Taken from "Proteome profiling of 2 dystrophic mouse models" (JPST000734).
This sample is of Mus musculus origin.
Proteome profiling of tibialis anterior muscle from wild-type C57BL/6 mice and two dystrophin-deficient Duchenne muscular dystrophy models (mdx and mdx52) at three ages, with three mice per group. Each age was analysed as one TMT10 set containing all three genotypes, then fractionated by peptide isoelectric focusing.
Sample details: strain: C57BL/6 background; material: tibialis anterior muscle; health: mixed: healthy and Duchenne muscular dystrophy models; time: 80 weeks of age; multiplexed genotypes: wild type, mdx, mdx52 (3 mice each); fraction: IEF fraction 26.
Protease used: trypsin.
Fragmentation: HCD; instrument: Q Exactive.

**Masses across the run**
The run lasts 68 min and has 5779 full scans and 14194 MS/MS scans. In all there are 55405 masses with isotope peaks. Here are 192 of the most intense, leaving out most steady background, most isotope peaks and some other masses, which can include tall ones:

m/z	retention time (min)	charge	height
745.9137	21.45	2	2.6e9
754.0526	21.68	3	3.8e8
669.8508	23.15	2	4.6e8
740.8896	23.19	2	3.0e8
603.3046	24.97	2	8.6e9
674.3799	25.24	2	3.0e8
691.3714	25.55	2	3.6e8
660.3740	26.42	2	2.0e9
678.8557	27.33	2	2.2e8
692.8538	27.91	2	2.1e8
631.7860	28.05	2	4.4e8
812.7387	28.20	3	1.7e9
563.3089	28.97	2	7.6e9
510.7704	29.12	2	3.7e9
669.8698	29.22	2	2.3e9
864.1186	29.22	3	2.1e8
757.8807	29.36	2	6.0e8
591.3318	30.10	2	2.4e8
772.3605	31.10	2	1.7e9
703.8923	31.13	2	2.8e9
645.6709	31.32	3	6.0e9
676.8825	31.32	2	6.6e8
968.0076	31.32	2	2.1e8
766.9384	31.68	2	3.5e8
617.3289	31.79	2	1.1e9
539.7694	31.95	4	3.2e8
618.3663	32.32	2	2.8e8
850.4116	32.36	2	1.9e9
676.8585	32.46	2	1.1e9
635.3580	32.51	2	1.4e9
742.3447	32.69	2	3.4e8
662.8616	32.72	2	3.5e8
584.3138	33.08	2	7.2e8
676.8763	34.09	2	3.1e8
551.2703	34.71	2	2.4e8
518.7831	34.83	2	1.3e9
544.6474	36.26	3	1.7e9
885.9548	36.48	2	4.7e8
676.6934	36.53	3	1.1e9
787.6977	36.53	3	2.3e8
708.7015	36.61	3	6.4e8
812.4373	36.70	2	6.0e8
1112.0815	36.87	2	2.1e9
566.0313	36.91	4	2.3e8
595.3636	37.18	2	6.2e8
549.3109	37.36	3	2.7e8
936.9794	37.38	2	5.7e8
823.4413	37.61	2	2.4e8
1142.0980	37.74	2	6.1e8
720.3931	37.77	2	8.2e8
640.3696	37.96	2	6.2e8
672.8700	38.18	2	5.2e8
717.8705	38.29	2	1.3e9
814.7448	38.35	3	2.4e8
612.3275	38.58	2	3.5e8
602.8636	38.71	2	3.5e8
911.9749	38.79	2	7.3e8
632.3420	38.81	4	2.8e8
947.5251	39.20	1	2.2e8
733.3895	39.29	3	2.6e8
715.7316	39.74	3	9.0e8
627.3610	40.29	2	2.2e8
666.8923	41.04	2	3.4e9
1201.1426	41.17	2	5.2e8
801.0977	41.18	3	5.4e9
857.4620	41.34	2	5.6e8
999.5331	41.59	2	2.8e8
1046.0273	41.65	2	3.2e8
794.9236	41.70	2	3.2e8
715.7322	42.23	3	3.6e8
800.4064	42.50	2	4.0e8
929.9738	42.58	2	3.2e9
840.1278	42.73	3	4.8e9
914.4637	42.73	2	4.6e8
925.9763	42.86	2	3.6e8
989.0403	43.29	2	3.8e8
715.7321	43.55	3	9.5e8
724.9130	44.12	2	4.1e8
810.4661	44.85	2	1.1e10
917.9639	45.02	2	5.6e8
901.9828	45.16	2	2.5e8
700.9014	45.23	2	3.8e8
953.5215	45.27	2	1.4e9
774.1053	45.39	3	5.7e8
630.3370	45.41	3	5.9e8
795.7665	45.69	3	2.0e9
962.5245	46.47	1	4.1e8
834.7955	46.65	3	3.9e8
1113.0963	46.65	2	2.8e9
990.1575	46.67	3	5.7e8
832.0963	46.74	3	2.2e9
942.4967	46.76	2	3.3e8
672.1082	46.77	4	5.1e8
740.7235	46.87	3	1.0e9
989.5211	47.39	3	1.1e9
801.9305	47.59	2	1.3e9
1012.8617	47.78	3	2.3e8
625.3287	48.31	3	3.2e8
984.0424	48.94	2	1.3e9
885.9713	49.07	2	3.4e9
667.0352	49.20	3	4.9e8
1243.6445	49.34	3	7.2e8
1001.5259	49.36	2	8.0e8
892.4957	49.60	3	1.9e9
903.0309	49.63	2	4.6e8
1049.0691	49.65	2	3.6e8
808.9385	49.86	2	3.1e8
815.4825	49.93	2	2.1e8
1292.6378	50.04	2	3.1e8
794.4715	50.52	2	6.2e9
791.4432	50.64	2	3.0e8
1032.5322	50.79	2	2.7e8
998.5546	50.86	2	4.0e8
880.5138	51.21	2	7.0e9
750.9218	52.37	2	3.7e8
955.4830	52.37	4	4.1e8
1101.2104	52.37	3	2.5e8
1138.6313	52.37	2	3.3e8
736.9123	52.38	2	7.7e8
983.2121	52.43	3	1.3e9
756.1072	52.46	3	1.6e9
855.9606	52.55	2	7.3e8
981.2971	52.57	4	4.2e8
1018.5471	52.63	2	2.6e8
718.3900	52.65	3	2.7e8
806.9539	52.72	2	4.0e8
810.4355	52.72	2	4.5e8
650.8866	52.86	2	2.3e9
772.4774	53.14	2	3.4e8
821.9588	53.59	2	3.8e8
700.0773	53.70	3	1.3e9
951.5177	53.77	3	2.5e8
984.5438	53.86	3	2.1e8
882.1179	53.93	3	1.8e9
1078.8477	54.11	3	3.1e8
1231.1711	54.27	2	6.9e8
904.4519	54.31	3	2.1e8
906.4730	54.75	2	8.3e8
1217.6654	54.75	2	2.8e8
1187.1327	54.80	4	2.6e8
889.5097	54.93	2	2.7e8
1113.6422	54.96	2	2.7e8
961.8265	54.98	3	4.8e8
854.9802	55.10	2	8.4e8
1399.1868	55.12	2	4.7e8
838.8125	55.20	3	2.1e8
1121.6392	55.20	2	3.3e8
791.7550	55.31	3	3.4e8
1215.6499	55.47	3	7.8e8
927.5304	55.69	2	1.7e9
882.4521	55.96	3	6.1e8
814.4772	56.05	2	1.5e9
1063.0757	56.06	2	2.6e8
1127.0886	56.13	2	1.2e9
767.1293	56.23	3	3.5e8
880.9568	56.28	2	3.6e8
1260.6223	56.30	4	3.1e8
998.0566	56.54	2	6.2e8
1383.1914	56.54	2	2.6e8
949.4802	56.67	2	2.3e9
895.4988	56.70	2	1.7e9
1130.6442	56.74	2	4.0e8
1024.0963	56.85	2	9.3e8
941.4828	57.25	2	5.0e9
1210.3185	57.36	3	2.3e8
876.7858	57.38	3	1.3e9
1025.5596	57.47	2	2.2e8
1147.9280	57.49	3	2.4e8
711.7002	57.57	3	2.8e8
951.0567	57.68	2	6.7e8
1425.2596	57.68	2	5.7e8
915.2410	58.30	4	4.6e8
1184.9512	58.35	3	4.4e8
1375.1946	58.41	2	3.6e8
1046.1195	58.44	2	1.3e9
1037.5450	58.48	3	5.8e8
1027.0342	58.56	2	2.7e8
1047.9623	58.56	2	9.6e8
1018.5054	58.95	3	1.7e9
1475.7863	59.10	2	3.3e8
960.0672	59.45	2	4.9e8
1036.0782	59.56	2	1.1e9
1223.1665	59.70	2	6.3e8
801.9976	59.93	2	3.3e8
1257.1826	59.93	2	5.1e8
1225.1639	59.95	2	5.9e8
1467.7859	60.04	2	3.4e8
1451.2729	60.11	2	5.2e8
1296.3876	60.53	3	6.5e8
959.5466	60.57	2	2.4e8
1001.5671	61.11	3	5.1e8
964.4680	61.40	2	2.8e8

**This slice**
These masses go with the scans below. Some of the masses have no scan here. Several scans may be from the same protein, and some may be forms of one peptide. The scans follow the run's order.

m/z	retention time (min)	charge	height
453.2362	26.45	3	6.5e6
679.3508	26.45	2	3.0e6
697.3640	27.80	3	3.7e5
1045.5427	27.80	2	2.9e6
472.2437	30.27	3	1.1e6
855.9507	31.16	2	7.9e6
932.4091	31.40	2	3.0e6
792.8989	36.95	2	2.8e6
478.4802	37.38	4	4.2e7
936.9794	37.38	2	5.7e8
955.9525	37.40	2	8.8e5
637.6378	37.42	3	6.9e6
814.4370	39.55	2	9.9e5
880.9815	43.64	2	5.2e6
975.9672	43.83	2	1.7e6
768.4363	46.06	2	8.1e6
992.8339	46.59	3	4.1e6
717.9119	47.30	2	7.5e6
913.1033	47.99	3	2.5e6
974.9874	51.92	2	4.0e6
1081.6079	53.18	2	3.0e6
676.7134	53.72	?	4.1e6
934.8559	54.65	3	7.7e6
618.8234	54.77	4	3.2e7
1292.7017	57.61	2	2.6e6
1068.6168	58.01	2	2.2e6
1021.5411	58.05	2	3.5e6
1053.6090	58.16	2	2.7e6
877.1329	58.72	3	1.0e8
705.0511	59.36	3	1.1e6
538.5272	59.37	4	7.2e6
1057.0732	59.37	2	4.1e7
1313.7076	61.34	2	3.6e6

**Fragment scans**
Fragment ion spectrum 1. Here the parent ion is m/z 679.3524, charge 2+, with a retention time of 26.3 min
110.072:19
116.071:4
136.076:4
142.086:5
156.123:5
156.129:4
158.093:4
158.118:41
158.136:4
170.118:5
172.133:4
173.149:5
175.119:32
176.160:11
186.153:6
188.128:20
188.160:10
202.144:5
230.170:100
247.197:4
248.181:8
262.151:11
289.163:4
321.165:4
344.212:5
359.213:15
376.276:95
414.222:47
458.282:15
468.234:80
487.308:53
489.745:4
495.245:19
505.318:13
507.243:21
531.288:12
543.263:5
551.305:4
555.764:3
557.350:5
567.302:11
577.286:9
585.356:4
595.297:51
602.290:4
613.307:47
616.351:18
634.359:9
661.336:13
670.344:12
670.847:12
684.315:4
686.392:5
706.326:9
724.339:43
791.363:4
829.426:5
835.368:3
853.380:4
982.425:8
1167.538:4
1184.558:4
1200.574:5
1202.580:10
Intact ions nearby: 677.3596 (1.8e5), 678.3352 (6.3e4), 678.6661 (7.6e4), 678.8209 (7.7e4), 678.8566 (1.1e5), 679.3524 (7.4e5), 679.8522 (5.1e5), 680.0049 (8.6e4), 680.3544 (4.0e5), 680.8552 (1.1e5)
Possible sequences:
1) (tmt)-EVVEEEK(tmt) and a calcium ion in place of two protons (+37.947 Da), position not fixed by the fragments (prob. 90%)
Protein: Myosin-binding protein C, fast-type (Mybpc2, Q5XKE0)
Ions assigned:
376.276,y1
505.318,y2
634.359,y3
359.213,b1
458.282,b2
557.350,b3
724.339,b4
853.380,b5
982.425,b6
487.308,y2-H2O
616.351,y3-H2O
706.326,b4-H2O
835.368,b5-H2O
670.344,prec-H2O²⁺
230.170,whole tag
670.847,prec-H2O²⁺ iso1

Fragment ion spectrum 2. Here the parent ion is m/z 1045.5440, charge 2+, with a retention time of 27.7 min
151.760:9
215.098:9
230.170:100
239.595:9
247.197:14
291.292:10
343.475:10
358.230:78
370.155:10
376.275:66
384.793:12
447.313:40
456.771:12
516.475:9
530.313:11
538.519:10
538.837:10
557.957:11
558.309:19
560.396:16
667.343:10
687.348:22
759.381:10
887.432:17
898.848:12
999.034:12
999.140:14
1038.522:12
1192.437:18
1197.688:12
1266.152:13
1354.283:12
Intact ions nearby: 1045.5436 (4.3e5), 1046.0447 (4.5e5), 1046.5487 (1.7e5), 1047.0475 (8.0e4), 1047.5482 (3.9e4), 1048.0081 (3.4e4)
Possible sequences:
1) (tmt)-QAEEAEEQSNANLAK(tmt) (prob. 99%)
Protein: Myosin-8 (Myh8, P13542)
Ions assigned:
376.275,y1
447.313,y2
560.396,y3
358.230,b1
558.309,b3
687.348,b4
887.432,b6
530.313,a3
230.170,whole tag

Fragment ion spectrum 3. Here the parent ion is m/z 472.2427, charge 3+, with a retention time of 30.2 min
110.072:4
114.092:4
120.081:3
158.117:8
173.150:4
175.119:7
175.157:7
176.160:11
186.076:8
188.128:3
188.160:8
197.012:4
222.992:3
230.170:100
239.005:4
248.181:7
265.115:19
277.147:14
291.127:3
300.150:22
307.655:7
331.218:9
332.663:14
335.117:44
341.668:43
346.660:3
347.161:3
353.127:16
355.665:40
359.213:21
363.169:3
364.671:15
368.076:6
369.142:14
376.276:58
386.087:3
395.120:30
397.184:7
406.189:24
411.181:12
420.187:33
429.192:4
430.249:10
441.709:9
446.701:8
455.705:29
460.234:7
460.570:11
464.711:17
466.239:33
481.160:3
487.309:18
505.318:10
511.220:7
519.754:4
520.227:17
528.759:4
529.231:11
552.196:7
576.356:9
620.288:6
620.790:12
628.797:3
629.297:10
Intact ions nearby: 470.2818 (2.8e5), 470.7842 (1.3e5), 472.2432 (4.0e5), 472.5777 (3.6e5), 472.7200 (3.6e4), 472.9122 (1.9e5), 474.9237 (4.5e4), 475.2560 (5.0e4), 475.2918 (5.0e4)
Possible sequences: not identified

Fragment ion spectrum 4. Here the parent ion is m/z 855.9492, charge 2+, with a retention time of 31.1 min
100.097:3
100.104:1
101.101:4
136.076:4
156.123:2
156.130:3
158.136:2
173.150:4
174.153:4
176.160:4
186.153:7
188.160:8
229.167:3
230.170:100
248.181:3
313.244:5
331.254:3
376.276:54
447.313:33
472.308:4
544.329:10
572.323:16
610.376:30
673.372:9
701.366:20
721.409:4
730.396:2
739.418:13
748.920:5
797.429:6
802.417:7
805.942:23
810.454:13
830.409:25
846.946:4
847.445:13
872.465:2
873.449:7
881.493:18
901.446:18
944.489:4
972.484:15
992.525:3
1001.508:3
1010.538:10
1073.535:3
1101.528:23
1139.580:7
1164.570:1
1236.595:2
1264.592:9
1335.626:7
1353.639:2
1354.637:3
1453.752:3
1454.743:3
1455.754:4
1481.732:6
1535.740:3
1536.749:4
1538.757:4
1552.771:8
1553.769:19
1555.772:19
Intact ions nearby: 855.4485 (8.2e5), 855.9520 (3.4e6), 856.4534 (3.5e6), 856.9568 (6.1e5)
Possible sequences:
1) (tmt)-NK(succ)EEAAEYAK(tmt) (prob. 90%)
Protein: Small ribosomal subunit protein eS6 (Rps6, P62754)
Ions assigned:
376.276,y1
447.313,y2
610.376,y3
739.418,y4
810.454,y5
881.493,y6
1010.538,y7
1139.580,y8
572.323,b2
701.366,b3
830.409,b4
901.446,b5
972.484,b6
1101.528,b7
1264.592,b8
1335.626,b9
721.409,y4-H2O
992.525,y7-H2O
544.329,a2
673.372,a3
802.417,a4
873.449,a5
944.489,a6
1073.535,a7
1236.595,a8
846.946,prec-H2O²⁺
847.445,prec-NH3²⁺
136.076,imm. Y
230.170,whole tag

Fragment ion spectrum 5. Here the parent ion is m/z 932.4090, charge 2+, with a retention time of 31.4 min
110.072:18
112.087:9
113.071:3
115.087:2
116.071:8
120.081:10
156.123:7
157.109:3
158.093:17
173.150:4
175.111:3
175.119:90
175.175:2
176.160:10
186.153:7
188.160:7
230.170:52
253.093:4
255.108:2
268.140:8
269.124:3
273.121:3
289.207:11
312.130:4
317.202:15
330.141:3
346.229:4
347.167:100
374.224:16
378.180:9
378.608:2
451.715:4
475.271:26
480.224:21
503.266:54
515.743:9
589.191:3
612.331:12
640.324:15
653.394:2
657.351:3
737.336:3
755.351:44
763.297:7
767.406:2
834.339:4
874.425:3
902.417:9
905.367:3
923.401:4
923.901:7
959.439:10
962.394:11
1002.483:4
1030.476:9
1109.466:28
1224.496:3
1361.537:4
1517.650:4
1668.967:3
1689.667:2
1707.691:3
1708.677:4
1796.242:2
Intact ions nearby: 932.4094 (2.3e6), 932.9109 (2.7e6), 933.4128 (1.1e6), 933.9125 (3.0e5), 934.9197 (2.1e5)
Possible sequences:
1) (tmt)-SGEHDFGAAFDGD(-h2o)GDR (prob. 45%)
2) (tmt)-SGEHDFGAAFD(-h2o)GDGDR (prob. 45%)
The fragments leave the site open.
Protein: Phosphoglucomutase-1 (Pgm1, Q9D0F9)
Ions assigned, taking the likeliest candidate:
175.119,y1
347.167,y3
763.297,y7
834.339,y8
905.367,y9
962.394,y10
1109.466,y11
1224.496,y12
1361.537,y13
317.202,b1
374.224,b2
503.266,b3
640.324,b4
755.351,b5
902.417,b6
959.439,b7
1030.476,b8
515.743,b8²⁺
1517.650,b13
157.109,y1-H2O
158.093,y1-NH3
273.121,y2-NH3
330.141,y3-NH3
737.336,b5-H2O
289.207,a1
346.229,a2
475.271,a3
612.331,a4
874.425,a6
1002.483,a8
923.401,prec-H2O²⁺
923.901,prec-NH3²⁺
253.093,int(HD)
110.072,imm. H
112.087,imm. R-NH3
120.081,imm. F
230.170,whole tag

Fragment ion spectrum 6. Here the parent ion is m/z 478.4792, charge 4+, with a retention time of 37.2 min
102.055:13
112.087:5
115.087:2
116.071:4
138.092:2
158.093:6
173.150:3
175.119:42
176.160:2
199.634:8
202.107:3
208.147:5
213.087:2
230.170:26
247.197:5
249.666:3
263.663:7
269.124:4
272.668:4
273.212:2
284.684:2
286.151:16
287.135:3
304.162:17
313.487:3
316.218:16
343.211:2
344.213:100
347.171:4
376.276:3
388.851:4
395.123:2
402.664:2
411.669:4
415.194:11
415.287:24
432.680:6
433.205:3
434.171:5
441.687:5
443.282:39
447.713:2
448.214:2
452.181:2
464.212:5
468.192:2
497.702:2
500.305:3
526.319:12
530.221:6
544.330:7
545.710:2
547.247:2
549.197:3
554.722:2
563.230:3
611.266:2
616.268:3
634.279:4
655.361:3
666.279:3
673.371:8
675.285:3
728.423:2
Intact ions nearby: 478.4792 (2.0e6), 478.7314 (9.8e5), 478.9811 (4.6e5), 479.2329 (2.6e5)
Possible sequences:
1) (tmt)-NVTELNEPLSNEER and a calcium ion in place of two protons (+37.947 Da), position not fixed by the fragments (prob. 90%)
Protein: 14-3-3 protein gamma (Ywhag, P61982)
Ions assigned:
175.119,y1
304.162,y2
433.205,y3
547.247,y4
634.279,y5
563.230,y9²⁺
344.213,b1
443.282,b2
544.330,b3
673.371,b4
158.093,y1-NH3
286.151,y2-H2O
287.135,y2-NH3
415.194,y3-H2O
530.221,y4-NH3
616.268,y5-H2O
675.285,y11-H2O²⁺
526.319,b3-H2O
655.361,b4-H2O
316.218,a1
415.287,a2
395.123,int(LNE(ca))
102.055,imm. E
112.087,imm. R-NH3
230.170,whole tag

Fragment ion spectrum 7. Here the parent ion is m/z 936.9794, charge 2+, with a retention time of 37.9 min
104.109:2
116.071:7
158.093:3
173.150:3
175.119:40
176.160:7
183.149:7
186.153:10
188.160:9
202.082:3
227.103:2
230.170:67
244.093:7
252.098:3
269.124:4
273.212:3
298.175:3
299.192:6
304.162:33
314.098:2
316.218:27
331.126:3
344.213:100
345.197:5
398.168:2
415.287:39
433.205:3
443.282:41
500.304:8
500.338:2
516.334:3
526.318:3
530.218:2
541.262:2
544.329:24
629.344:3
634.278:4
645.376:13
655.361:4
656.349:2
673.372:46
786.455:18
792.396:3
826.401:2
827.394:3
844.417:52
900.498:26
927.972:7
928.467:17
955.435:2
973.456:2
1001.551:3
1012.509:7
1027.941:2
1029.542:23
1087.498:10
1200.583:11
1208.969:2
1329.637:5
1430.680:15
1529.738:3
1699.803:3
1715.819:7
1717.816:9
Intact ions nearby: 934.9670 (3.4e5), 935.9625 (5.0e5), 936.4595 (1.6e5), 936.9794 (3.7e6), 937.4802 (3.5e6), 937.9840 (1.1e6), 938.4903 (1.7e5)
Relative to scan 6, this peptide measures about 37.94 Da lighter. The peaks in common include scan 6's b1, b2, b3, b4, y1, y2, y3 and y5.
Possible sequences:
1) (tmt)-NVTELNEPLSNEER (prob. 99%)
Protein: 14-3-3 protein gamma (Ywhag, P61982)
Ions assigned:
175.119,y1
304.162,y2
433.205,y3
634.278,y5
844.417,y7
973.456,y8
1087.498,y9
1200.583,y10
1329.637,y11
1430.680,y12
1529.738,y13
344.213,b1
443.282,b2
544.329,b3
673.372,b4
786.455,b5
900.498,b6
1029.542,b7
158.093,y1-NH3
530.218,y4-NH3
826.401,y7-H2O
827.394,y7-NH3
526.318,b3-H2O
655.361,b4-H2O
656.349,b4-NH3
1012.509,b7-NH3
316.218,a1
415.287,a2
516.334,a3
645.376,a4
1001.551,a7
927.972,prec-H2O²⁺
928.467,prec-NH3²⁺
202.082,int(SN)
227.103,int(EP)
244.093,int(NE)
298.175,int(PLS)
331.126,int(SNE)
541.262,int(PLSNE)
230.170,whole tag

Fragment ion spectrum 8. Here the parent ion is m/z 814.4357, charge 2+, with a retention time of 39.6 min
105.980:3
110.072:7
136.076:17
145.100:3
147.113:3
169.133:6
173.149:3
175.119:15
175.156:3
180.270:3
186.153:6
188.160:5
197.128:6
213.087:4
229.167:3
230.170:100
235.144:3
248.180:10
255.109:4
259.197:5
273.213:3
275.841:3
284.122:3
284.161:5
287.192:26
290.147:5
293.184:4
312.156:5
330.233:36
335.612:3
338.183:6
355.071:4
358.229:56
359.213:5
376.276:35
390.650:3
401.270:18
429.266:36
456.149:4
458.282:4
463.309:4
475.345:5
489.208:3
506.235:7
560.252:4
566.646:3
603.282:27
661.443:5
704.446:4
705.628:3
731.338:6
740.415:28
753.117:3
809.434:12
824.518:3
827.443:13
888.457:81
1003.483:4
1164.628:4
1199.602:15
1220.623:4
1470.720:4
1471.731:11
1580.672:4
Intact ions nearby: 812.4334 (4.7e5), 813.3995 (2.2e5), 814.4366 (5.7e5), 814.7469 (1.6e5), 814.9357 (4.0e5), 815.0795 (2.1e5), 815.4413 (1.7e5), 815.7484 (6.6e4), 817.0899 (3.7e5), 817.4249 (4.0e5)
Possible sequences:
1) (tmt)-GAAPVDSPVVYAD(-h2o)R (prob. 85%)
2) something unlisted (prob. 15%)
Protein: LIM and cysteine-rich domains protein 1 (Lmcd1, Q8VEE1)
Ions assigned:
175.119,y1
506.235,y4
888.457,y8
1003.483,y9
1199.602,y11
287.192,b1
358.229,b2
429.266,b3
740.415,b6
827.443,b7
255.109,y2-NH3
489.208,y4-NH3
809.434,b7-H2O
259.197,a1
330.233,a2
401.270,a3
169.133,int(PV-CO)
197.128,int(PV)
284.161,int(SPV)
312.156,int(PVD)
136.076,imm. Y
230.170,whole tag

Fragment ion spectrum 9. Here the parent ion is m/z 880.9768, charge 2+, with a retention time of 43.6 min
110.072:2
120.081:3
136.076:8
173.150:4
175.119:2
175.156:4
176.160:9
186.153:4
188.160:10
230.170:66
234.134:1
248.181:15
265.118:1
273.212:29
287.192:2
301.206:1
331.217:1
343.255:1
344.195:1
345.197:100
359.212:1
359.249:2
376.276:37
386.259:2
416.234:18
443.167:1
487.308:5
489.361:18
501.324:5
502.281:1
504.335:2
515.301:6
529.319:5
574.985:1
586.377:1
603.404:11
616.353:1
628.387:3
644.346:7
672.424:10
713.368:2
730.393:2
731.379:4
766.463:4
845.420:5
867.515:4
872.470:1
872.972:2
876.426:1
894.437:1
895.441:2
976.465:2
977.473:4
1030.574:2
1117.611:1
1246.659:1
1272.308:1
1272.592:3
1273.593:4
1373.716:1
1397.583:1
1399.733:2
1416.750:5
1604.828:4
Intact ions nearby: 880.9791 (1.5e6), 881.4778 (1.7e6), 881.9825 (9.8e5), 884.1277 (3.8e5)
Possible sequences:
1) (tmt)-N(deam)AVESYTYNIK(tmt) (prob. 99%)
Protein: Heat shock-related 70 kDa protein 2 (Hspa2, P17156)
Ions assigned:
376.276,y1
489.361,y2
603.404,y3
766.463,y4
867.515,y5
1030.574,y6
1117.611,y7
1246.659,y8
1416.750,y10
345.197,b1
416.234,b2
515.301,b3
644.346,b4
731.379,b5
894.437,b6
1272.592,b9
359.249,y1-NH3
586.377,y3-NH3
1399.733,y10-NH3
713.368,b5-H2O
876.426,b6-H2O
977.473,b7-H2O
487.308,a3
616.353,a4
872.470,prec-NH3²⁺
265.118,int(YT)
136.076,imm. Y
230.170,whole tag
872.972,prec-NH3²⁺ iso1
895.441,b6 iso1
1273.593,b9 iso1

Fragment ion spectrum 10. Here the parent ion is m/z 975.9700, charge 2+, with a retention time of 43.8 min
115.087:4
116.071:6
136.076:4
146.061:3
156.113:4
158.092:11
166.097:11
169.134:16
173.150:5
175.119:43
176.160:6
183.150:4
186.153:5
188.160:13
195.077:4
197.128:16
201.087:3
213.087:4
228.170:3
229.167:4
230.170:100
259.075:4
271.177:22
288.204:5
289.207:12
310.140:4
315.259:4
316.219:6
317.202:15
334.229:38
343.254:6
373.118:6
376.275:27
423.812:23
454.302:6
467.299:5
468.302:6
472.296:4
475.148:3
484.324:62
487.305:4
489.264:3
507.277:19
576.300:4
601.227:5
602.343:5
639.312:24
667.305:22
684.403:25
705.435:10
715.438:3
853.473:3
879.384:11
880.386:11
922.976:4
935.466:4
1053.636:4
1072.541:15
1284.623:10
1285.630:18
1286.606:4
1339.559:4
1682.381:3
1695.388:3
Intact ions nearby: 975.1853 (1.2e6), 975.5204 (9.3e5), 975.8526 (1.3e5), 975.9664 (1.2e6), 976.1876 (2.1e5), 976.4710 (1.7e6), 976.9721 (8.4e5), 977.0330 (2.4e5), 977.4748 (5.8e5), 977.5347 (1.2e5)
Possible sequences:
1) (tmt)-SW(kyn)C(cam)PDC(cam)VEAEPVIR (prob. 90%)
Protein: Thioredoxin domain-containing protein 17 (Txndc17, Q9CQM5)
Ions assigned:
175.119,y1
288.204,y2
484.324,y4
684.403,y6
1072.541,y9
1284.623,y11
317.202,b1
507.277,b2
667.305,b3
879.384,b5
158.092,y1-NH3
271.177,y2-NH3
467.299,y4-NH3
489.264,b2-H2O
289.207,a1
639.312,a3
169.134,int(PV-CO)
197.128,int(PV)
201.087,int(EA)
213.087,int(PD)
373.118,int(C(cam)PD)
601.227,int(PDC(cam)VE)
230.170,whole tag
880.386,b5 iso1

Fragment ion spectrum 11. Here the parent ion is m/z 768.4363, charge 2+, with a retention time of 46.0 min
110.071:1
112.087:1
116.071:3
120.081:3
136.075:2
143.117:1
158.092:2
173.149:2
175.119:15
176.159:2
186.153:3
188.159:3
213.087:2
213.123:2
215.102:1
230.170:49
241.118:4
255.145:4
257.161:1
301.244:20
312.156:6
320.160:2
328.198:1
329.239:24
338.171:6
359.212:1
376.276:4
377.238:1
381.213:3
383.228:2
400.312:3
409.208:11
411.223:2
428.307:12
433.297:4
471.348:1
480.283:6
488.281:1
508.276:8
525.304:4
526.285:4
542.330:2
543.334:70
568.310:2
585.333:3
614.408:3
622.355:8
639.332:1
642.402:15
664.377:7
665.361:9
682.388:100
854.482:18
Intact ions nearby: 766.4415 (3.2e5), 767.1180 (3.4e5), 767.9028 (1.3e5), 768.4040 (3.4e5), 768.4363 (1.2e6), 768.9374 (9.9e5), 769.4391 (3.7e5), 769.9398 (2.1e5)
Possible sequences:
1) (tmt)-VVDVPDPPE(me)AVR (prob. 90%)
Protein: Myosin-binding protein C, fast-type (Mybpc2, Q5XKE0)
Ions assigned:
175.119,y1
488.281,y4
585.333,y5
682.388,y6
329.239,b1
428.307,b2
543.334,b3
642.402,b4
854.482,b6
158.092,y1-NH3
257.161,y2-NH3
328.198,y3-NH3
568.310,y5-NH3
664.377,y6-H2O
665.361,y6-NH3
301.244,a1
400.312,a2
614.408,a4
213.087,int(PD)
213.123,int(PE(me)-CO)
215.102,int(VD)
241.118,int(PE(me))
312.156,int(DVP)
320.160,int(PPE(me)-H2O)
338.171,int(PPE(me))
409.208,int(VPDP)
411.223,int(VDVP)
508.276,int(PPE(me)AV)
112.087,imm. R-NH3
230.170,whole tag

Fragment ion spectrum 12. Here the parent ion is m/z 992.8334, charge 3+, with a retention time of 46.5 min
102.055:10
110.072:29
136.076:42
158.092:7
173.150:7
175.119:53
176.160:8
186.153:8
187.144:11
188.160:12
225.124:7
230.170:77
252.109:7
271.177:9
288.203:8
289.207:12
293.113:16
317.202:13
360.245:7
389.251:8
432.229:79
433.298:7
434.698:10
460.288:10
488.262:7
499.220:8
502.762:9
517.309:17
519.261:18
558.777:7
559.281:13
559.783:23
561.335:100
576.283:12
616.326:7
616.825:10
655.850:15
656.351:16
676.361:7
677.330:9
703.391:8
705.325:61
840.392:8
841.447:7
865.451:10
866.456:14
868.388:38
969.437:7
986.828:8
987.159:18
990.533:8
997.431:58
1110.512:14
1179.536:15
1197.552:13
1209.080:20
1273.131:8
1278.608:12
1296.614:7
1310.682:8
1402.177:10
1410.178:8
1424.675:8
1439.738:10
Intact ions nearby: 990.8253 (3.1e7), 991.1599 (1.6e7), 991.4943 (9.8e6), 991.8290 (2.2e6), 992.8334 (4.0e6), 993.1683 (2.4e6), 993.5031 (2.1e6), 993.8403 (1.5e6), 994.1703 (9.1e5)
Possible sequences:
1) (tmt)-SDSGEYELSVQIENM(diox)K(tmt)DTATIR (prob. 90%)
Protein: Myosin-binding protein C, fast-type (Mybpc2, Q5XKE0)
Ions assigned:
175.119,y1
288.203,y2
389.251,y3
460.288,y4
561.335,y5
676.361,y6
517.309,y7²⁺
1310.682,y9
655.850,y9²⁺
1439.738,y10
990.533,y15²⁺
1273.131,y20²⁺
317.202,b1
432.229,b2
519.261,b3
576.283,b4
705.325,b5
868.388,b6
997.431,b7
1110.512,b8
1197.552,b9
1296.614,b10
1424.675,b11
158.092,y1-NH3
271.177,y2-NH3
1179.536,b9-H2O
1278.608,b10-H2O
289.207,a1
677.330,a5
840.392,a6
969.437,a7
986.828,prec-H2O³⁺
987.159,prec-NH3³⁺
293.113,int(EY)
102.055,imm. E
136.076,imm. Y
230.170,whole tag
656.351,y9²⁺ iso1

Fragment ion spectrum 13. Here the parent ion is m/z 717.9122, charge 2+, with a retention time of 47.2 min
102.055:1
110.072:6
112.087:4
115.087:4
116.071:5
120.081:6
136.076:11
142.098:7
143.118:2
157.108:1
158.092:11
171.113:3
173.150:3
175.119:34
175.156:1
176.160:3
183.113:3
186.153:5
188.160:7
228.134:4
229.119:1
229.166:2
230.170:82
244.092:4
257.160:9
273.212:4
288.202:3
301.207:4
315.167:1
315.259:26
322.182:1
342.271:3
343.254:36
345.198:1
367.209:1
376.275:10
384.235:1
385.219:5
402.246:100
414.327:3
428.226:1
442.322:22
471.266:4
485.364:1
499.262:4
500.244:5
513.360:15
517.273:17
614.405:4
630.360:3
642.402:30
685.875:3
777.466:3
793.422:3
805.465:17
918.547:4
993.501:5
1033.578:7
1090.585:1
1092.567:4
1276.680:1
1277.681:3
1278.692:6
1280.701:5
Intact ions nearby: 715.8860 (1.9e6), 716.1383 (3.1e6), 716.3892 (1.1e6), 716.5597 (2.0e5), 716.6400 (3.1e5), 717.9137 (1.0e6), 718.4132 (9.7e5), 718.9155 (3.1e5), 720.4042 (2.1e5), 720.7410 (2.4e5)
Possible sequences:
1) (tmt)-IVAEYLN(deam)GAVR (prob. 99%)
Protein: Large ribosomal subunit protein mL43 (Mrpl43, Q99N89)
Ions assigned:
175.119,y1
402.246,y4
517.273,y5
630.360,y6
793.422,y7
993.501,y9
1092.567,y10
343.254,b1
442.322,b2
513.360,b3
642.402,b4
805.465,b5
918.547,b6
1033.578,b7
157.108,y1-H2O
158.092,y1-NH3
257.160,y2-NH3
384.235,y4-H2O
385.219,y4-NH3
500.244,y5-NH3
315.259,a1
414.327,a2
485.364,a3
614.405,a4
777.466,a5
143.118,int(VA-CO)
171.113,int(VA)
228.134,int(GAV)
229.119,int(LN(deam))
244.092,int(N(deam)GA)
102.055,imm. E
112.087,imm. R-NH3
136.076,imm. Y
230.170,whole tag

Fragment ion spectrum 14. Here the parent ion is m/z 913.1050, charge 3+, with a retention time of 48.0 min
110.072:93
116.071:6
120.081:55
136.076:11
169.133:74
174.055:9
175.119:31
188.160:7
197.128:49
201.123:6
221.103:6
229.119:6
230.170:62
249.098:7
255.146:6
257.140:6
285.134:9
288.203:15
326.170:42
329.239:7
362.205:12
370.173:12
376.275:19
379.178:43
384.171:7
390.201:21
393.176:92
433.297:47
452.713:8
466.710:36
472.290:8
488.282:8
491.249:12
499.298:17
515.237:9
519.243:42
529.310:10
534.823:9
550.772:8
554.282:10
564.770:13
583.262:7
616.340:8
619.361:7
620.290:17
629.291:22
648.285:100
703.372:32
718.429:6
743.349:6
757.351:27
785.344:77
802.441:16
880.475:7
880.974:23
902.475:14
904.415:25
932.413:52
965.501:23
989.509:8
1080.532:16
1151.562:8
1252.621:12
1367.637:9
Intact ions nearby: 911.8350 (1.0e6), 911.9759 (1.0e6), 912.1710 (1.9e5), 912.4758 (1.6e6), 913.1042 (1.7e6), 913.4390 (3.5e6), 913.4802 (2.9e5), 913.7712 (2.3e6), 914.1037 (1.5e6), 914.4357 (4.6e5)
Possible sequences:
1) (tmt)-C(cam)EEHFPVEIDTADYVSSGPSIR (prob. 99%)
Protein: Small ribosomal subunit protein mS35 (Mrps35, Q8BJZ4)
Ions assigned:
175.119,y1
288.203,y2
472.290,y4
529.310,y5
616.340,y6
703.372,y7
802.441,y8
965.501,y9
1080.532,y10
1151.562,y11
1252.621,y12
1367.637,y13
390.201,b1
519.243,b2
648.285,b3
785.344,b4
393.176,b4²⁺
932.413,b5
466.710,b5²⁺
515.237,b6²⁺
564.770,b7²⁺
629.291,b8²⁺
743.349,b10²⁺
384.171,b4-H2O²⁺
362.205,a1
491.249,a2
620.290,a3
757.351,a4
904.415,a5
169.133,int(PV-CO)
197.128,int(PV)
201.123,int(SI)
229.119,int(VE)
257.140,int(HF-CO)
285.134,int(HF)
326.170,int(PVE)
554.282,int(PVEID)
110.072,imm. H
120.081,imm. F
136.076,imm. Y
230.170,whole tag

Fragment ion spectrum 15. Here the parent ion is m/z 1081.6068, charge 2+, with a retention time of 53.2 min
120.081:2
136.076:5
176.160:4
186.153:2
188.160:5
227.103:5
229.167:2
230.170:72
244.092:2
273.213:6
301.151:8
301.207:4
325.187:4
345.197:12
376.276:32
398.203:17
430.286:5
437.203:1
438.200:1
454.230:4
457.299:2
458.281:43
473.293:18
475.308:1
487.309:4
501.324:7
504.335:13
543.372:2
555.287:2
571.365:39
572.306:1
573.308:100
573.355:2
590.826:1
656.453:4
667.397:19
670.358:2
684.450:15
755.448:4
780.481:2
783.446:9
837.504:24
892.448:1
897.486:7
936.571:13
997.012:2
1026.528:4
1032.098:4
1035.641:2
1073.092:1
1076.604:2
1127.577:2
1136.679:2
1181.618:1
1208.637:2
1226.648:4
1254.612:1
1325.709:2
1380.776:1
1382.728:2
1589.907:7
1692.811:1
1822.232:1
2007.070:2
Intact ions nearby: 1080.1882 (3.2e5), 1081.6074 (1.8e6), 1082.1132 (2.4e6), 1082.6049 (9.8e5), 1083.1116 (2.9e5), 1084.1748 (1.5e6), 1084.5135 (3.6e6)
Possible sequences:
1) NK(tmt)DPLNDTVVGLYQK(tmt) (prob. 90%)
Protein: Myosin-8 (Myh8, P13542)
Ions assigned:
376.276,y1
504.335,y2
667.397,y3
780.481,y4
837.504,y5
936.571,y6
1035.641,y7
1136.679,y8
1026.528,b7
1127.577,b8
1226.648,b9
1325.709,b10
1382.728,b11
487.309,y2-NH3
555.287,b8-H2O²⁺
1208.637,b9-H2O
1073.092,prec-NH3²⁺
325.187,int(PLN)
136.076,imm. Y
230.170,whole tag

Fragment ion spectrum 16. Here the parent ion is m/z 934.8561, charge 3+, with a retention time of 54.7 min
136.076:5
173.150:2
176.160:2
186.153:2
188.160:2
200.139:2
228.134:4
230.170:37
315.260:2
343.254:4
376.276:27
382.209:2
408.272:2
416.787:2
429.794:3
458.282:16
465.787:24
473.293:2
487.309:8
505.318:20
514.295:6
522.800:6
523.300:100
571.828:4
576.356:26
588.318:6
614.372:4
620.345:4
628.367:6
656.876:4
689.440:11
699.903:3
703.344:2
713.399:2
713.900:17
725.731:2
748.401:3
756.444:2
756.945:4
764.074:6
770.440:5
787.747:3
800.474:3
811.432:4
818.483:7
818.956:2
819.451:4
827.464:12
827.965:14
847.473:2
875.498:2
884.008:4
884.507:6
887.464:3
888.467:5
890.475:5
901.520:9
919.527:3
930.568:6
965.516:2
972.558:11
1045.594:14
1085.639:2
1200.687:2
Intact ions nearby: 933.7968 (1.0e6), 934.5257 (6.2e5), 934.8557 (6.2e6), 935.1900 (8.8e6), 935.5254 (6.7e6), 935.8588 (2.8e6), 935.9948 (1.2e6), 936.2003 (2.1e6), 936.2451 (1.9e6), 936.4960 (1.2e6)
Possible sequences:
1) (tmt)-LN(deam)K(tmt)DDPIGNINLAM(ox)EIAEK(tmt) (prob. 99%)
Protein: Alpha-actinin-2 (Actn2, Q9JI91)
Ions assigned:
376.276,y1
505.318,y2
576.356,y3
689.440,y4
818.483,y5
965.516,y6
343.254,b1
458.282,b2
408.272,b3²⁺
930.568,b4
465.787,b4²⁺
1045.594,b5
523.300,b5²⁺
571.828,b6²⁺
628.367,b7²⁺
656.876,b8²⁺
713.900,b9²⁺
770.440,b10²⁺
827.464,b11²⁺
884.008,b12²⁺
919.527,b13²⁺
487.309,y2-H2O
800.474,y5-H2O
901.520,y6-CH4SO
972.558,y7-CH4SO
1085.639,y8-CH4SO
514.295,b5-H2O²⁺
818.956,b11-NH3²⁺
875.498,b12-NH3²⁺
315.260,a1
200.139,int(NI-CO)
228.134,int(NI)
382.209,int(PIGN)
473.293,int(N(deam)K(tmt))
588.318,int(N(deam)K(tmt)D)
703.344,int(N(deam)K(tmt)DD)
230.170,whole tag
819.451,b11-NH3²⁺ iso1
827.965,b11²⁺ iso1
884.507,b12²⁺ iso1

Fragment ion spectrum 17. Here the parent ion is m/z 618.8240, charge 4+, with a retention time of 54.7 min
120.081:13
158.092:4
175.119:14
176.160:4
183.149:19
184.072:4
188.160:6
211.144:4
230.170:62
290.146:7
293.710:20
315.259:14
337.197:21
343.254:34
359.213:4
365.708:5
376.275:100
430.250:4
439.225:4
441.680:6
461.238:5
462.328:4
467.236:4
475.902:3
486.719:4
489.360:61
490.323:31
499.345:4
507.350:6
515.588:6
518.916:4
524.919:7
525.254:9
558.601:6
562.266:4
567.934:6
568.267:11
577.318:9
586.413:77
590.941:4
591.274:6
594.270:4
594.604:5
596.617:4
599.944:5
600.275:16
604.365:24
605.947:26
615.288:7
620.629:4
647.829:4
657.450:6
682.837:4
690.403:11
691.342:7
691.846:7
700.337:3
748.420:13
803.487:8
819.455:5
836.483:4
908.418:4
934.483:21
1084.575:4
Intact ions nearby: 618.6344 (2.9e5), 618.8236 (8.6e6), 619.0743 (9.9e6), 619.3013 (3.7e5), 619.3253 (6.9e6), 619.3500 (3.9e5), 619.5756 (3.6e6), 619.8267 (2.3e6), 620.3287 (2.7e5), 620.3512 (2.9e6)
Possible sequences:
1) (tmt)-IFNSGADLSGITEENAPLK(tmt) plus a calcium ion in place of two protons (+37.947 Da), site not determined (prob. 90%)
Protein: Alpha-1-antitrypsin 1-5 (Serpina1e, Q00898)
Ions assigned:
376.275,y1
489.360,y2
586.413,y3
293.710,y3²⁺
657.450,y4
343.254,b1
490.323,b2
604.365,b3
748.420,b5
819.455,b6
934.483,b7
315.259,a1
462.328,a2
183.149,int(PL-CO)
211.144,int(PL)
120.081,imm. F
230.170,whole tag

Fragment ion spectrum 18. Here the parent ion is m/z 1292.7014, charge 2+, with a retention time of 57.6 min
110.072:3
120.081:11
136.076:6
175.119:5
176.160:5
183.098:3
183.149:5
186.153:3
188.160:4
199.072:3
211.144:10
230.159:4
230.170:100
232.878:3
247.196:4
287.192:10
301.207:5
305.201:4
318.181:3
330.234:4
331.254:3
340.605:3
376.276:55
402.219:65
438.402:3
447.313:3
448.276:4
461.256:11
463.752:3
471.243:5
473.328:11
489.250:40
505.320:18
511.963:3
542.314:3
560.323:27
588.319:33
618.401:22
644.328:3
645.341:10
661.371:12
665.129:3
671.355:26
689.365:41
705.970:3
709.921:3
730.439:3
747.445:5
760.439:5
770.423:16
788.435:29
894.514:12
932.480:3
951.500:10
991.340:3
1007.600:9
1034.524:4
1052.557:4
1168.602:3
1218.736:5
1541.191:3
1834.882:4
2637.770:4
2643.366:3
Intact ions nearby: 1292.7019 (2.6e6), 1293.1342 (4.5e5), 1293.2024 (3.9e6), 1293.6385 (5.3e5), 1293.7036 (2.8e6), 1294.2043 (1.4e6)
Possible sequences:
1) (tmt)-GDSVTVYTSGGNPILFELEK(tmt) (prob. 99%)
Protein: Eukaryotic translation initiation factor 2D (Eif2d, Q61211)
Ions assigned:
376.276,y1
505.320,y2
618.401,y3
747.445,y4
894.514,y5
1007.600,y6
287.192,b1
402.219,b2
489.250,b3
588.319,b4
689.365,b5
788.435,b6
951.500,b7
1052.557,b8
471.243,b3-H2O
671.355,b5-H2O
770.423,b6-H2O
461.256,a3
560.323,a4
661.371,a5
760.439,a6
183.149,int(PI-CO)
211.144,int(PI)
120.081,imm. F
136.076,imm. Y
230.170,whole tag

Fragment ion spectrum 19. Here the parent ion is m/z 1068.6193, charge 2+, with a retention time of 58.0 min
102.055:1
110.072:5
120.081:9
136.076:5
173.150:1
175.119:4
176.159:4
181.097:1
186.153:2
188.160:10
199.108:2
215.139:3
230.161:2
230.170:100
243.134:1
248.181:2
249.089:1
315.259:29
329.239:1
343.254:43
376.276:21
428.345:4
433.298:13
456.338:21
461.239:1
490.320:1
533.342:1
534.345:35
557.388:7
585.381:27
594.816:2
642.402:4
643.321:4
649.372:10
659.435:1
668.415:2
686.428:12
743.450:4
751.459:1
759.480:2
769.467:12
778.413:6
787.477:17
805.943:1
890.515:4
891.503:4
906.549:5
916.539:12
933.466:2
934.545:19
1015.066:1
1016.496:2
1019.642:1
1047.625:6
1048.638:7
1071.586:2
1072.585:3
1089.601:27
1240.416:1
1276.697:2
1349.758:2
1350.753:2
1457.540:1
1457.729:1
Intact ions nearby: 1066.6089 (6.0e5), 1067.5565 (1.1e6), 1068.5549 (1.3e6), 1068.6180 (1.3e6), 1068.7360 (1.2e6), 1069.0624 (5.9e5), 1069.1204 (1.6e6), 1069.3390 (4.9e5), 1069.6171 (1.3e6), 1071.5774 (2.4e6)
Possible sequences:
1) (tmt)-ILETTFIPTIEDTGK(tmt) (prob. 99%)
Protein: Vascular cell adhesion protein 1 (Vcam1, P29533)
Ions assigned:
376.276,y1
433.298,y2
534.345,y3
649.372,y4
778.413,y5
891.503,y6
1089.601,y8
1349.758,y10
343.254,b1
456.338,b2
585.381,b3
686.428,b4
787.477,b5
934.545,b6
1047.625,b7
1071.586,y8-H2O
668.415,b4-H2O
769.467,b5-H2O
916.539,b6-H2O
315.259,a1
428.345,a2
557.388,a3
759.480,a5
906.549,a6
181.097,int(PT-H2O)
199.108,int(PT)
215.139,int(TI)
243.134,int(LE)
102.055,imm. E
120.081,imm. F
230.170,whole tag
1350.753,y10 iso1

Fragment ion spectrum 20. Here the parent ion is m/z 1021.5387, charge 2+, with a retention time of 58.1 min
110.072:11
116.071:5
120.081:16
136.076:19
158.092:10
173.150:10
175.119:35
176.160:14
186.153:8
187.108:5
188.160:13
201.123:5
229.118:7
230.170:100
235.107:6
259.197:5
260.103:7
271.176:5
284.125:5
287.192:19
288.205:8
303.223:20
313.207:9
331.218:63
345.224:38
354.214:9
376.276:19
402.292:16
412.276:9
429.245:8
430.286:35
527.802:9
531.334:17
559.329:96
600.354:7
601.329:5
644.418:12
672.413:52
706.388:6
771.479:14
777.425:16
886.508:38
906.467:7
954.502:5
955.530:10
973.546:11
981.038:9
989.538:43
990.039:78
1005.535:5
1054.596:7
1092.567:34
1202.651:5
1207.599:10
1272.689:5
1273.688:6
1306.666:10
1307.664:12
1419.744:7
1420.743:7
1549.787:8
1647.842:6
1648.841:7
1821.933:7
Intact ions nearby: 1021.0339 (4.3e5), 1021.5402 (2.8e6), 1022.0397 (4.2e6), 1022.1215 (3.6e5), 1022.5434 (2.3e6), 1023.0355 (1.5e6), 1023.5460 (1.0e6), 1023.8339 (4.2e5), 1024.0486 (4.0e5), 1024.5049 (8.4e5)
Possible sequences:
1) (tmt)-TVEIVDSVEAYATM(ox)LR (prob. 99%)
Protein: Phosphoglucomutase-1 (Pgm1, Q9D0F9)
Ions assigned:
175.119,y1
288.205,y2
331.218,b1
430.286,b2
559.329,b3
672.413,b4
771.479,b5
886.508,b6
973.546,b7
1272.689,b10
158.092,y1-NH3
271.176,y2-NH3
706.388,y6-CH4SO
777.425,y7-CH4SO
906.467,y8-CH4SO
1005.535,y9-CH4SO
1092.567,y10-CH4SO
1207.599,y11-CH4SO
1306.666,y12-CH4SO
1419.744,y13-CH4SO
412.276,b2-H2O
955.530,b7-H2O
1054.596,b8-H2O
303.223,a1
402.292,a2
531.334,a3
644.418,a4
989.538,prec-CH4SO²⁺
187.108,int(SV)
201.123,int(VE-CO)
229.118,int(VE)
235.107,int(AY)
136.076,imm. Y
230.170,whole tag
990.039,prec-CH4SO²⁺ iso1
1273.688,b10 iso1
1307.664,y12-CH4SO iso1
1420.743,y13-CH4SO iso1

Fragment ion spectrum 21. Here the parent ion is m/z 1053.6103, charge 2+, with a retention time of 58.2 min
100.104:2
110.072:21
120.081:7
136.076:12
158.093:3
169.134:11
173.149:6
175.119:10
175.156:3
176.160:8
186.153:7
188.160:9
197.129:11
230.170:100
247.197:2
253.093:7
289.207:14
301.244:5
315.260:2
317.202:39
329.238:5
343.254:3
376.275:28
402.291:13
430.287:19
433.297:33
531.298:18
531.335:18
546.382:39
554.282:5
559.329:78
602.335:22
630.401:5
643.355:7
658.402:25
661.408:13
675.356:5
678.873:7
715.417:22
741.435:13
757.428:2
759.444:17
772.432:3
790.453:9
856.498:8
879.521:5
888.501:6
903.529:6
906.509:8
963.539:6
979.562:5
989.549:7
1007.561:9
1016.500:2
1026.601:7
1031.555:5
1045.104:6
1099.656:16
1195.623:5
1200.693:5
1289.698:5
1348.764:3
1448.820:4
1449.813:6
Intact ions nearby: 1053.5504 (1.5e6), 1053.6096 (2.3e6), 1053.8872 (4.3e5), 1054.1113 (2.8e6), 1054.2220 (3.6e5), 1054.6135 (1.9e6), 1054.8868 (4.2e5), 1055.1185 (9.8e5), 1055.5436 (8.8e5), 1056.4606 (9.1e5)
Possible sequences:
1) (tmt)-SLEVTFTPVIEDIGK(tmt) (prob. 99%)
Protein: Vascular cell adhesion protein 1 (Vcam1, P29533)
Ions assigned:
376.275,y1
433.297,y2
546.382,y3
661.408,y4
790.453,y5
903.529,y6
1099.656,y8
1200.693,y9
1448.820,y11
317.202,b1
430.287,b2
559.329,b3
658.402,b4
759.444,b5
906.509,b6
1007.561,b7
741.435,b5-H2O
888.501,b6-H2O
989.549,b7-H2O
289.207,a1
402.291,a2
531.335,a3
630.401,a4
979.562,a7
1045.104,prec-NH3²⁺
169.134,int(PV-CO)
197.129,int(PV)
554.282,int(PVIED)
120.081,imm. F
230.170,whole tag
1449.813,y11 iso1

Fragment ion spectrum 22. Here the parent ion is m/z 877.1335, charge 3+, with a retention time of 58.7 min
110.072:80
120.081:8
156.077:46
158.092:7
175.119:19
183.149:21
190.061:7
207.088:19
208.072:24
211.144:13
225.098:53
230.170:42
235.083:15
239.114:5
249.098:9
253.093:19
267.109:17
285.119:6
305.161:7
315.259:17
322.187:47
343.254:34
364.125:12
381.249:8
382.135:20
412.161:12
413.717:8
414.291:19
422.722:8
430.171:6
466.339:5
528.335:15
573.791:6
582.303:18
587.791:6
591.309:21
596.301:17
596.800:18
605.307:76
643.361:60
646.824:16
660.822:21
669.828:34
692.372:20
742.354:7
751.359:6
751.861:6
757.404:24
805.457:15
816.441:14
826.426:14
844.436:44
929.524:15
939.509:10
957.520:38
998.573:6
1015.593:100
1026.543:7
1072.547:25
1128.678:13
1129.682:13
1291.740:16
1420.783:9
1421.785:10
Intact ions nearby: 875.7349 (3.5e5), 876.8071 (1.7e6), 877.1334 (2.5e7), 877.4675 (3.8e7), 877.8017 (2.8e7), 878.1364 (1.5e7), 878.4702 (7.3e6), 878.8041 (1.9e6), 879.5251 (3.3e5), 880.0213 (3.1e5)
Possible sequences:
1) (tmt)-IANDNSLN(deam)HEYLPILGLAEFR (prob. 99%)
Protein: Aspartate aminotransferase, cytoplasmic (Got1, P05201)
Ions assigned:
175.119,y1
322.187,y2
692.372,y6
805.457,y7
1015.593,y9
1128.678,y10
1291.740,y11
1420.783,y12
343.254,b1
414.291,b2
528.335,b3
643.361,b4
757.404,b5
844.436,b6
957.520,b7
1072.547,b8
605.307,b9²⁺
669.828,b10²⁺
751.359,b11²⁺
158.092,y1-NH3
305.161,y2-NH3
998.573,y9-NH3
826.426,b6-H2O
939.509,b7-H2O
596.301,b9-H2O²⁺
660.822,b10-H2O²⁺
742.354,b11-H2O²⁺
315.259,a1
816.441,a6
929.524,a7
183.149,int(LP-CO)
211.144,int(LP)
225.098,int(N(deam)H-CO)
239.114,int(HE-CO)
249.098,int(HE-H2O)
253.093,int(N(deam)H)
267.109,int(HE)
364.125,int(N(deam)HE-H2O)
381.249,int(PILG)
382.135,int(N(deam)HE)
412.161,int(HEY-H2O)
430.171,int(HEY)
110.072,imm. H
120.081,imm. F
230.170,whole tag
596.800,b9-H2O²⁺ iso1
751.861,b11²⁺ iso1
1129.682,y10 iso1
1421.785,y12 iso1

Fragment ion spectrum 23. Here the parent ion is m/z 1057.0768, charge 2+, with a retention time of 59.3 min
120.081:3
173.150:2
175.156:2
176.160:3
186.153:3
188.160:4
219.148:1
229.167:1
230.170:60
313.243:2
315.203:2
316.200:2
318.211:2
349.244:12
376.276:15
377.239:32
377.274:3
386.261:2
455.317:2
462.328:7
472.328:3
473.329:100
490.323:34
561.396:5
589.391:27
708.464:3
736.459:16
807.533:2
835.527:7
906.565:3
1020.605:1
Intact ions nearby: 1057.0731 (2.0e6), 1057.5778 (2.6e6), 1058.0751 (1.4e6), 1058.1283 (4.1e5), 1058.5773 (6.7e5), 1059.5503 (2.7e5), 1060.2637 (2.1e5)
Possible sequences:
1) (tmt)-FLVFVANFDENDPK(tmt) (prob. 99%)
Protein: Rab GDP dissociation inhibitor alpha (Gdi1, P50396)
Ions assigned:
376.276,y1
473.329,y2
377.239,b1
490.323,b2
589.391,b3
736.459,b4
835.527,b5
906.565,b6
1020.605,b7
455.317,y2-H2O
349.244,a1
462.328,a2
561.396,a3
708.464,a4
807.533,a5
120.081,imm. F
230.170,whole tag

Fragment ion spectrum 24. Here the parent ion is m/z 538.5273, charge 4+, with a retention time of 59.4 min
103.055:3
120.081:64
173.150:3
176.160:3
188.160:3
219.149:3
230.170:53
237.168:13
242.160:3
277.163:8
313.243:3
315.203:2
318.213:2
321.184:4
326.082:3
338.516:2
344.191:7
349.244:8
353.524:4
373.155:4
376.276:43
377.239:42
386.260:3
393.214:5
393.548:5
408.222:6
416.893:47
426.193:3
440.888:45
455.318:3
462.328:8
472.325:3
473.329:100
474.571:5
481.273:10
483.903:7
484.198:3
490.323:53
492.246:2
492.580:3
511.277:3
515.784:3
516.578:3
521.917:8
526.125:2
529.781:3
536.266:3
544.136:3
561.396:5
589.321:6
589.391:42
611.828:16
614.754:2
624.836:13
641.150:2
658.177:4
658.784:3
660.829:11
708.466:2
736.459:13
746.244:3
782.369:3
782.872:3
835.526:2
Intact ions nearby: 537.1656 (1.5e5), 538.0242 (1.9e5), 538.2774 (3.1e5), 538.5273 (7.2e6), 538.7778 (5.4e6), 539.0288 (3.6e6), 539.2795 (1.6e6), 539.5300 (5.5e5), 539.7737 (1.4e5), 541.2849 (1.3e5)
Relative to scan 23, this peptide measures about 37.94 Da heavier. Shared peaks include that scan's b1, b2, b3, b4, b5, y1 and y2.
Possible sequences:
1) (tmt)-FLVFVANFDENDPK(tmt) plus a calcium ion in place of two protons (+37.947 Da), site not determined (prob. 90%)
Protein: Rab GDP dissociation inhibitor alpha (Gdi1, P50396)
Ions assigned:
376.276,y1
473.329,y2
237.168,y2²⁺
658.784,y9²⁺
377.239,b1
490.323,b2
589.391,b3
736.459,b4
835.526,b5
455.318,y2-H2O
426.193,y5-H2O²⁺
484.198,y6-NH3²⁺
614.754,y8-NH3²⁺
349.244,a1
462.328,a2
561.396,a3
708.466,a4
120.081,imm. F
230.170,whole tag

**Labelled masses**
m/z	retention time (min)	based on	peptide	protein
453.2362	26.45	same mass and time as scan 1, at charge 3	(tmt)-EVVEEEK(tmt) + a calcium ion in place of two protons (+37.947 Da) (site open)	Mybpc2
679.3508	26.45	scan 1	(tmt)-EVVEEEK(tmt) and a calcium ion in place of two protons (+37.947 Da), position not fixed by the fragments	Mybpc2
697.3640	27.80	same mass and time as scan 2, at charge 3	(tmt)-QAEEAEEQSNANLAK(tmt)	Myh8
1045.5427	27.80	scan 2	(tmt)-QAEEAEEQSNANLAK(tmt)	Myh8
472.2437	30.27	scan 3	no label	-
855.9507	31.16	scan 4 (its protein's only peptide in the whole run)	(tmt)-NK(succ)EEAAEYAK(tmt)	Rps6 (rests on one peptide)
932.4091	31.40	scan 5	(tmt)-SGEHDFGAAFDGD(-h2o)GDR (site uncertain)	Pgm1
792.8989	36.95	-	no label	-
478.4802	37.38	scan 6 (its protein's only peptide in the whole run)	(tmt)-NVTELNEPLSNEER plus a calcium ion in place of two protons (+37.947 Da), site not determined	Ywhag (rests on one peptide)
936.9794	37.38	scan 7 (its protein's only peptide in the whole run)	(tmt)-NVTELNEPLSNEER	Ywhag (rests on one peptide)
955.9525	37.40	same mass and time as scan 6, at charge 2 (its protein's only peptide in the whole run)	(tmt)-NVTELNEPLSNEER with a calcium ion in place of two protons (+37.947 Da); the site is not settled	Ywhag (rests on one peptide)
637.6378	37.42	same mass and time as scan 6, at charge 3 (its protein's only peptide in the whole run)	(tmt)-NVTELNEPLSNEER with a calcium ion in place of two protons (+37.947 Da) (unlocalised)	Ywhag (rests on one peptide)
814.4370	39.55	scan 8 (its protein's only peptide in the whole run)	(tmt)-GAAPVDSPVVYAD(-h2o)R	Lmcd1 (rests on one peptide)
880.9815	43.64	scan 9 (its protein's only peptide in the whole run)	(tmt)-N(deam)AVESYTYNIK(tmt)	Hspa2 (rests on one peptide)
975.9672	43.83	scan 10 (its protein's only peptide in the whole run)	(tmt)-SW(kyn)C(cam)PDC(cam)VEAEPVIR	Txndc17 (rests on one peptide)
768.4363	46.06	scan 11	(tmt)-VVDVPDPPE(me)AVR	Mybpc2
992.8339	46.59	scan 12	(tmt)-SDSGEYELSVQIENM(diox)K(tmt)DTATIR	Mybpc2
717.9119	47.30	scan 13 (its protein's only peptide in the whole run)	(tmt)-IVAEYLN(deam)GAVR	Mrpl43 (rests on one peptide)
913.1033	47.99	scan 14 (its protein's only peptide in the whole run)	(tmt)-C(cam)EEHFPVEIDTADYVSSGPSIR	Mrps35 (rests on one peptide)
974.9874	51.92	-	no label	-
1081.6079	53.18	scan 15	NK(tmt)DPLNDTVVGLYQK(tmt)	Myh8
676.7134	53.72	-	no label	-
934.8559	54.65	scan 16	(tmt)-LN(deam)K(tmt)DDPIGNINLAM(ox)EIAEK(tmt)	Actn2
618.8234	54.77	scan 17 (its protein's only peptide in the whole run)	(tmt)-IFNSGADLSGITEENAPLK(tmt), carrying a calcium ion in place of two protons (+37.947 Da) at an undetermined site	Serpina1e (rests on one peptide)
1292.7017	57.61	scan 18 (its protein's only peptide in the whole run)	(tmt)-GDSVTVYTSGGNPILFELEK(tmt)	Eif2d (rests on one peptide)
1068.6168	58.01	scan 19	(tmt)-ILETTFIPTIEDTGK(tmt)	Vcam1
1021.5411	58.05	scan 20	(tmt)-TVEIVDSVEAYATM(ox)LR	Pgm1
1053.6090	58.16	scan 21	(tmt)-SLEVTFTPVIEDIGK(tmt)	Vcam1
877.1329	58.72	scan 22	(tmt)-IANDNSLN(deam)HEYLPILGLAEFR	Got1
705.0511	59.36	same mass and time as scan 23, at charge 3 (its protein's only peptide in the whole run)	(tmt)-FLVFVANFDENDPK(tmt)	Gdi1 (rests on one peptide)
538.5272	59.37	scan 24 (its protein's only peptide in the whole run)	(tmt)-FLVFVANFDENDPK(tmt), carrying a calcium ion in place of two protons (+37.947 Da) at an undetermined site	Gdi1 (rests on one peptide)
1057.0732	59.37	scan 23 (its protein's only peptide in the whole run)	(tmt)-FLVFVANFDENDPK(tmt)	Gdi1 (rests on one peptide)
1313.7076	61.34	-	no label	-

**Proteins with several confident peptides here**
- Scans 1, 11 and 12: 3 peptides of Myosin-binding protein C, fast-type (Mybpc2, Q5XKE0). These scans cover residues 188-194, 630-641 and 900-921 of its 1136 residues.
- Scans 2 and 15: 2 peptides of Myosin-8 (Myh8, P13542). These scans cover residues 600-614 and 1884-1898 of its 1937 residues.
- Scans 5 and 20: 2 peptides of Phosphoglucomutase-1 (Pgm1, Q9D0F9). These scans cover residues 185-200 and 278-293 of its 562 residues.
- Scans 19 and 21: 2 peptides of Vascular cell adhesion protein 1 (Vcam1, P29533). These scans cover residues 177-191 and 465-479 of its 739 residues.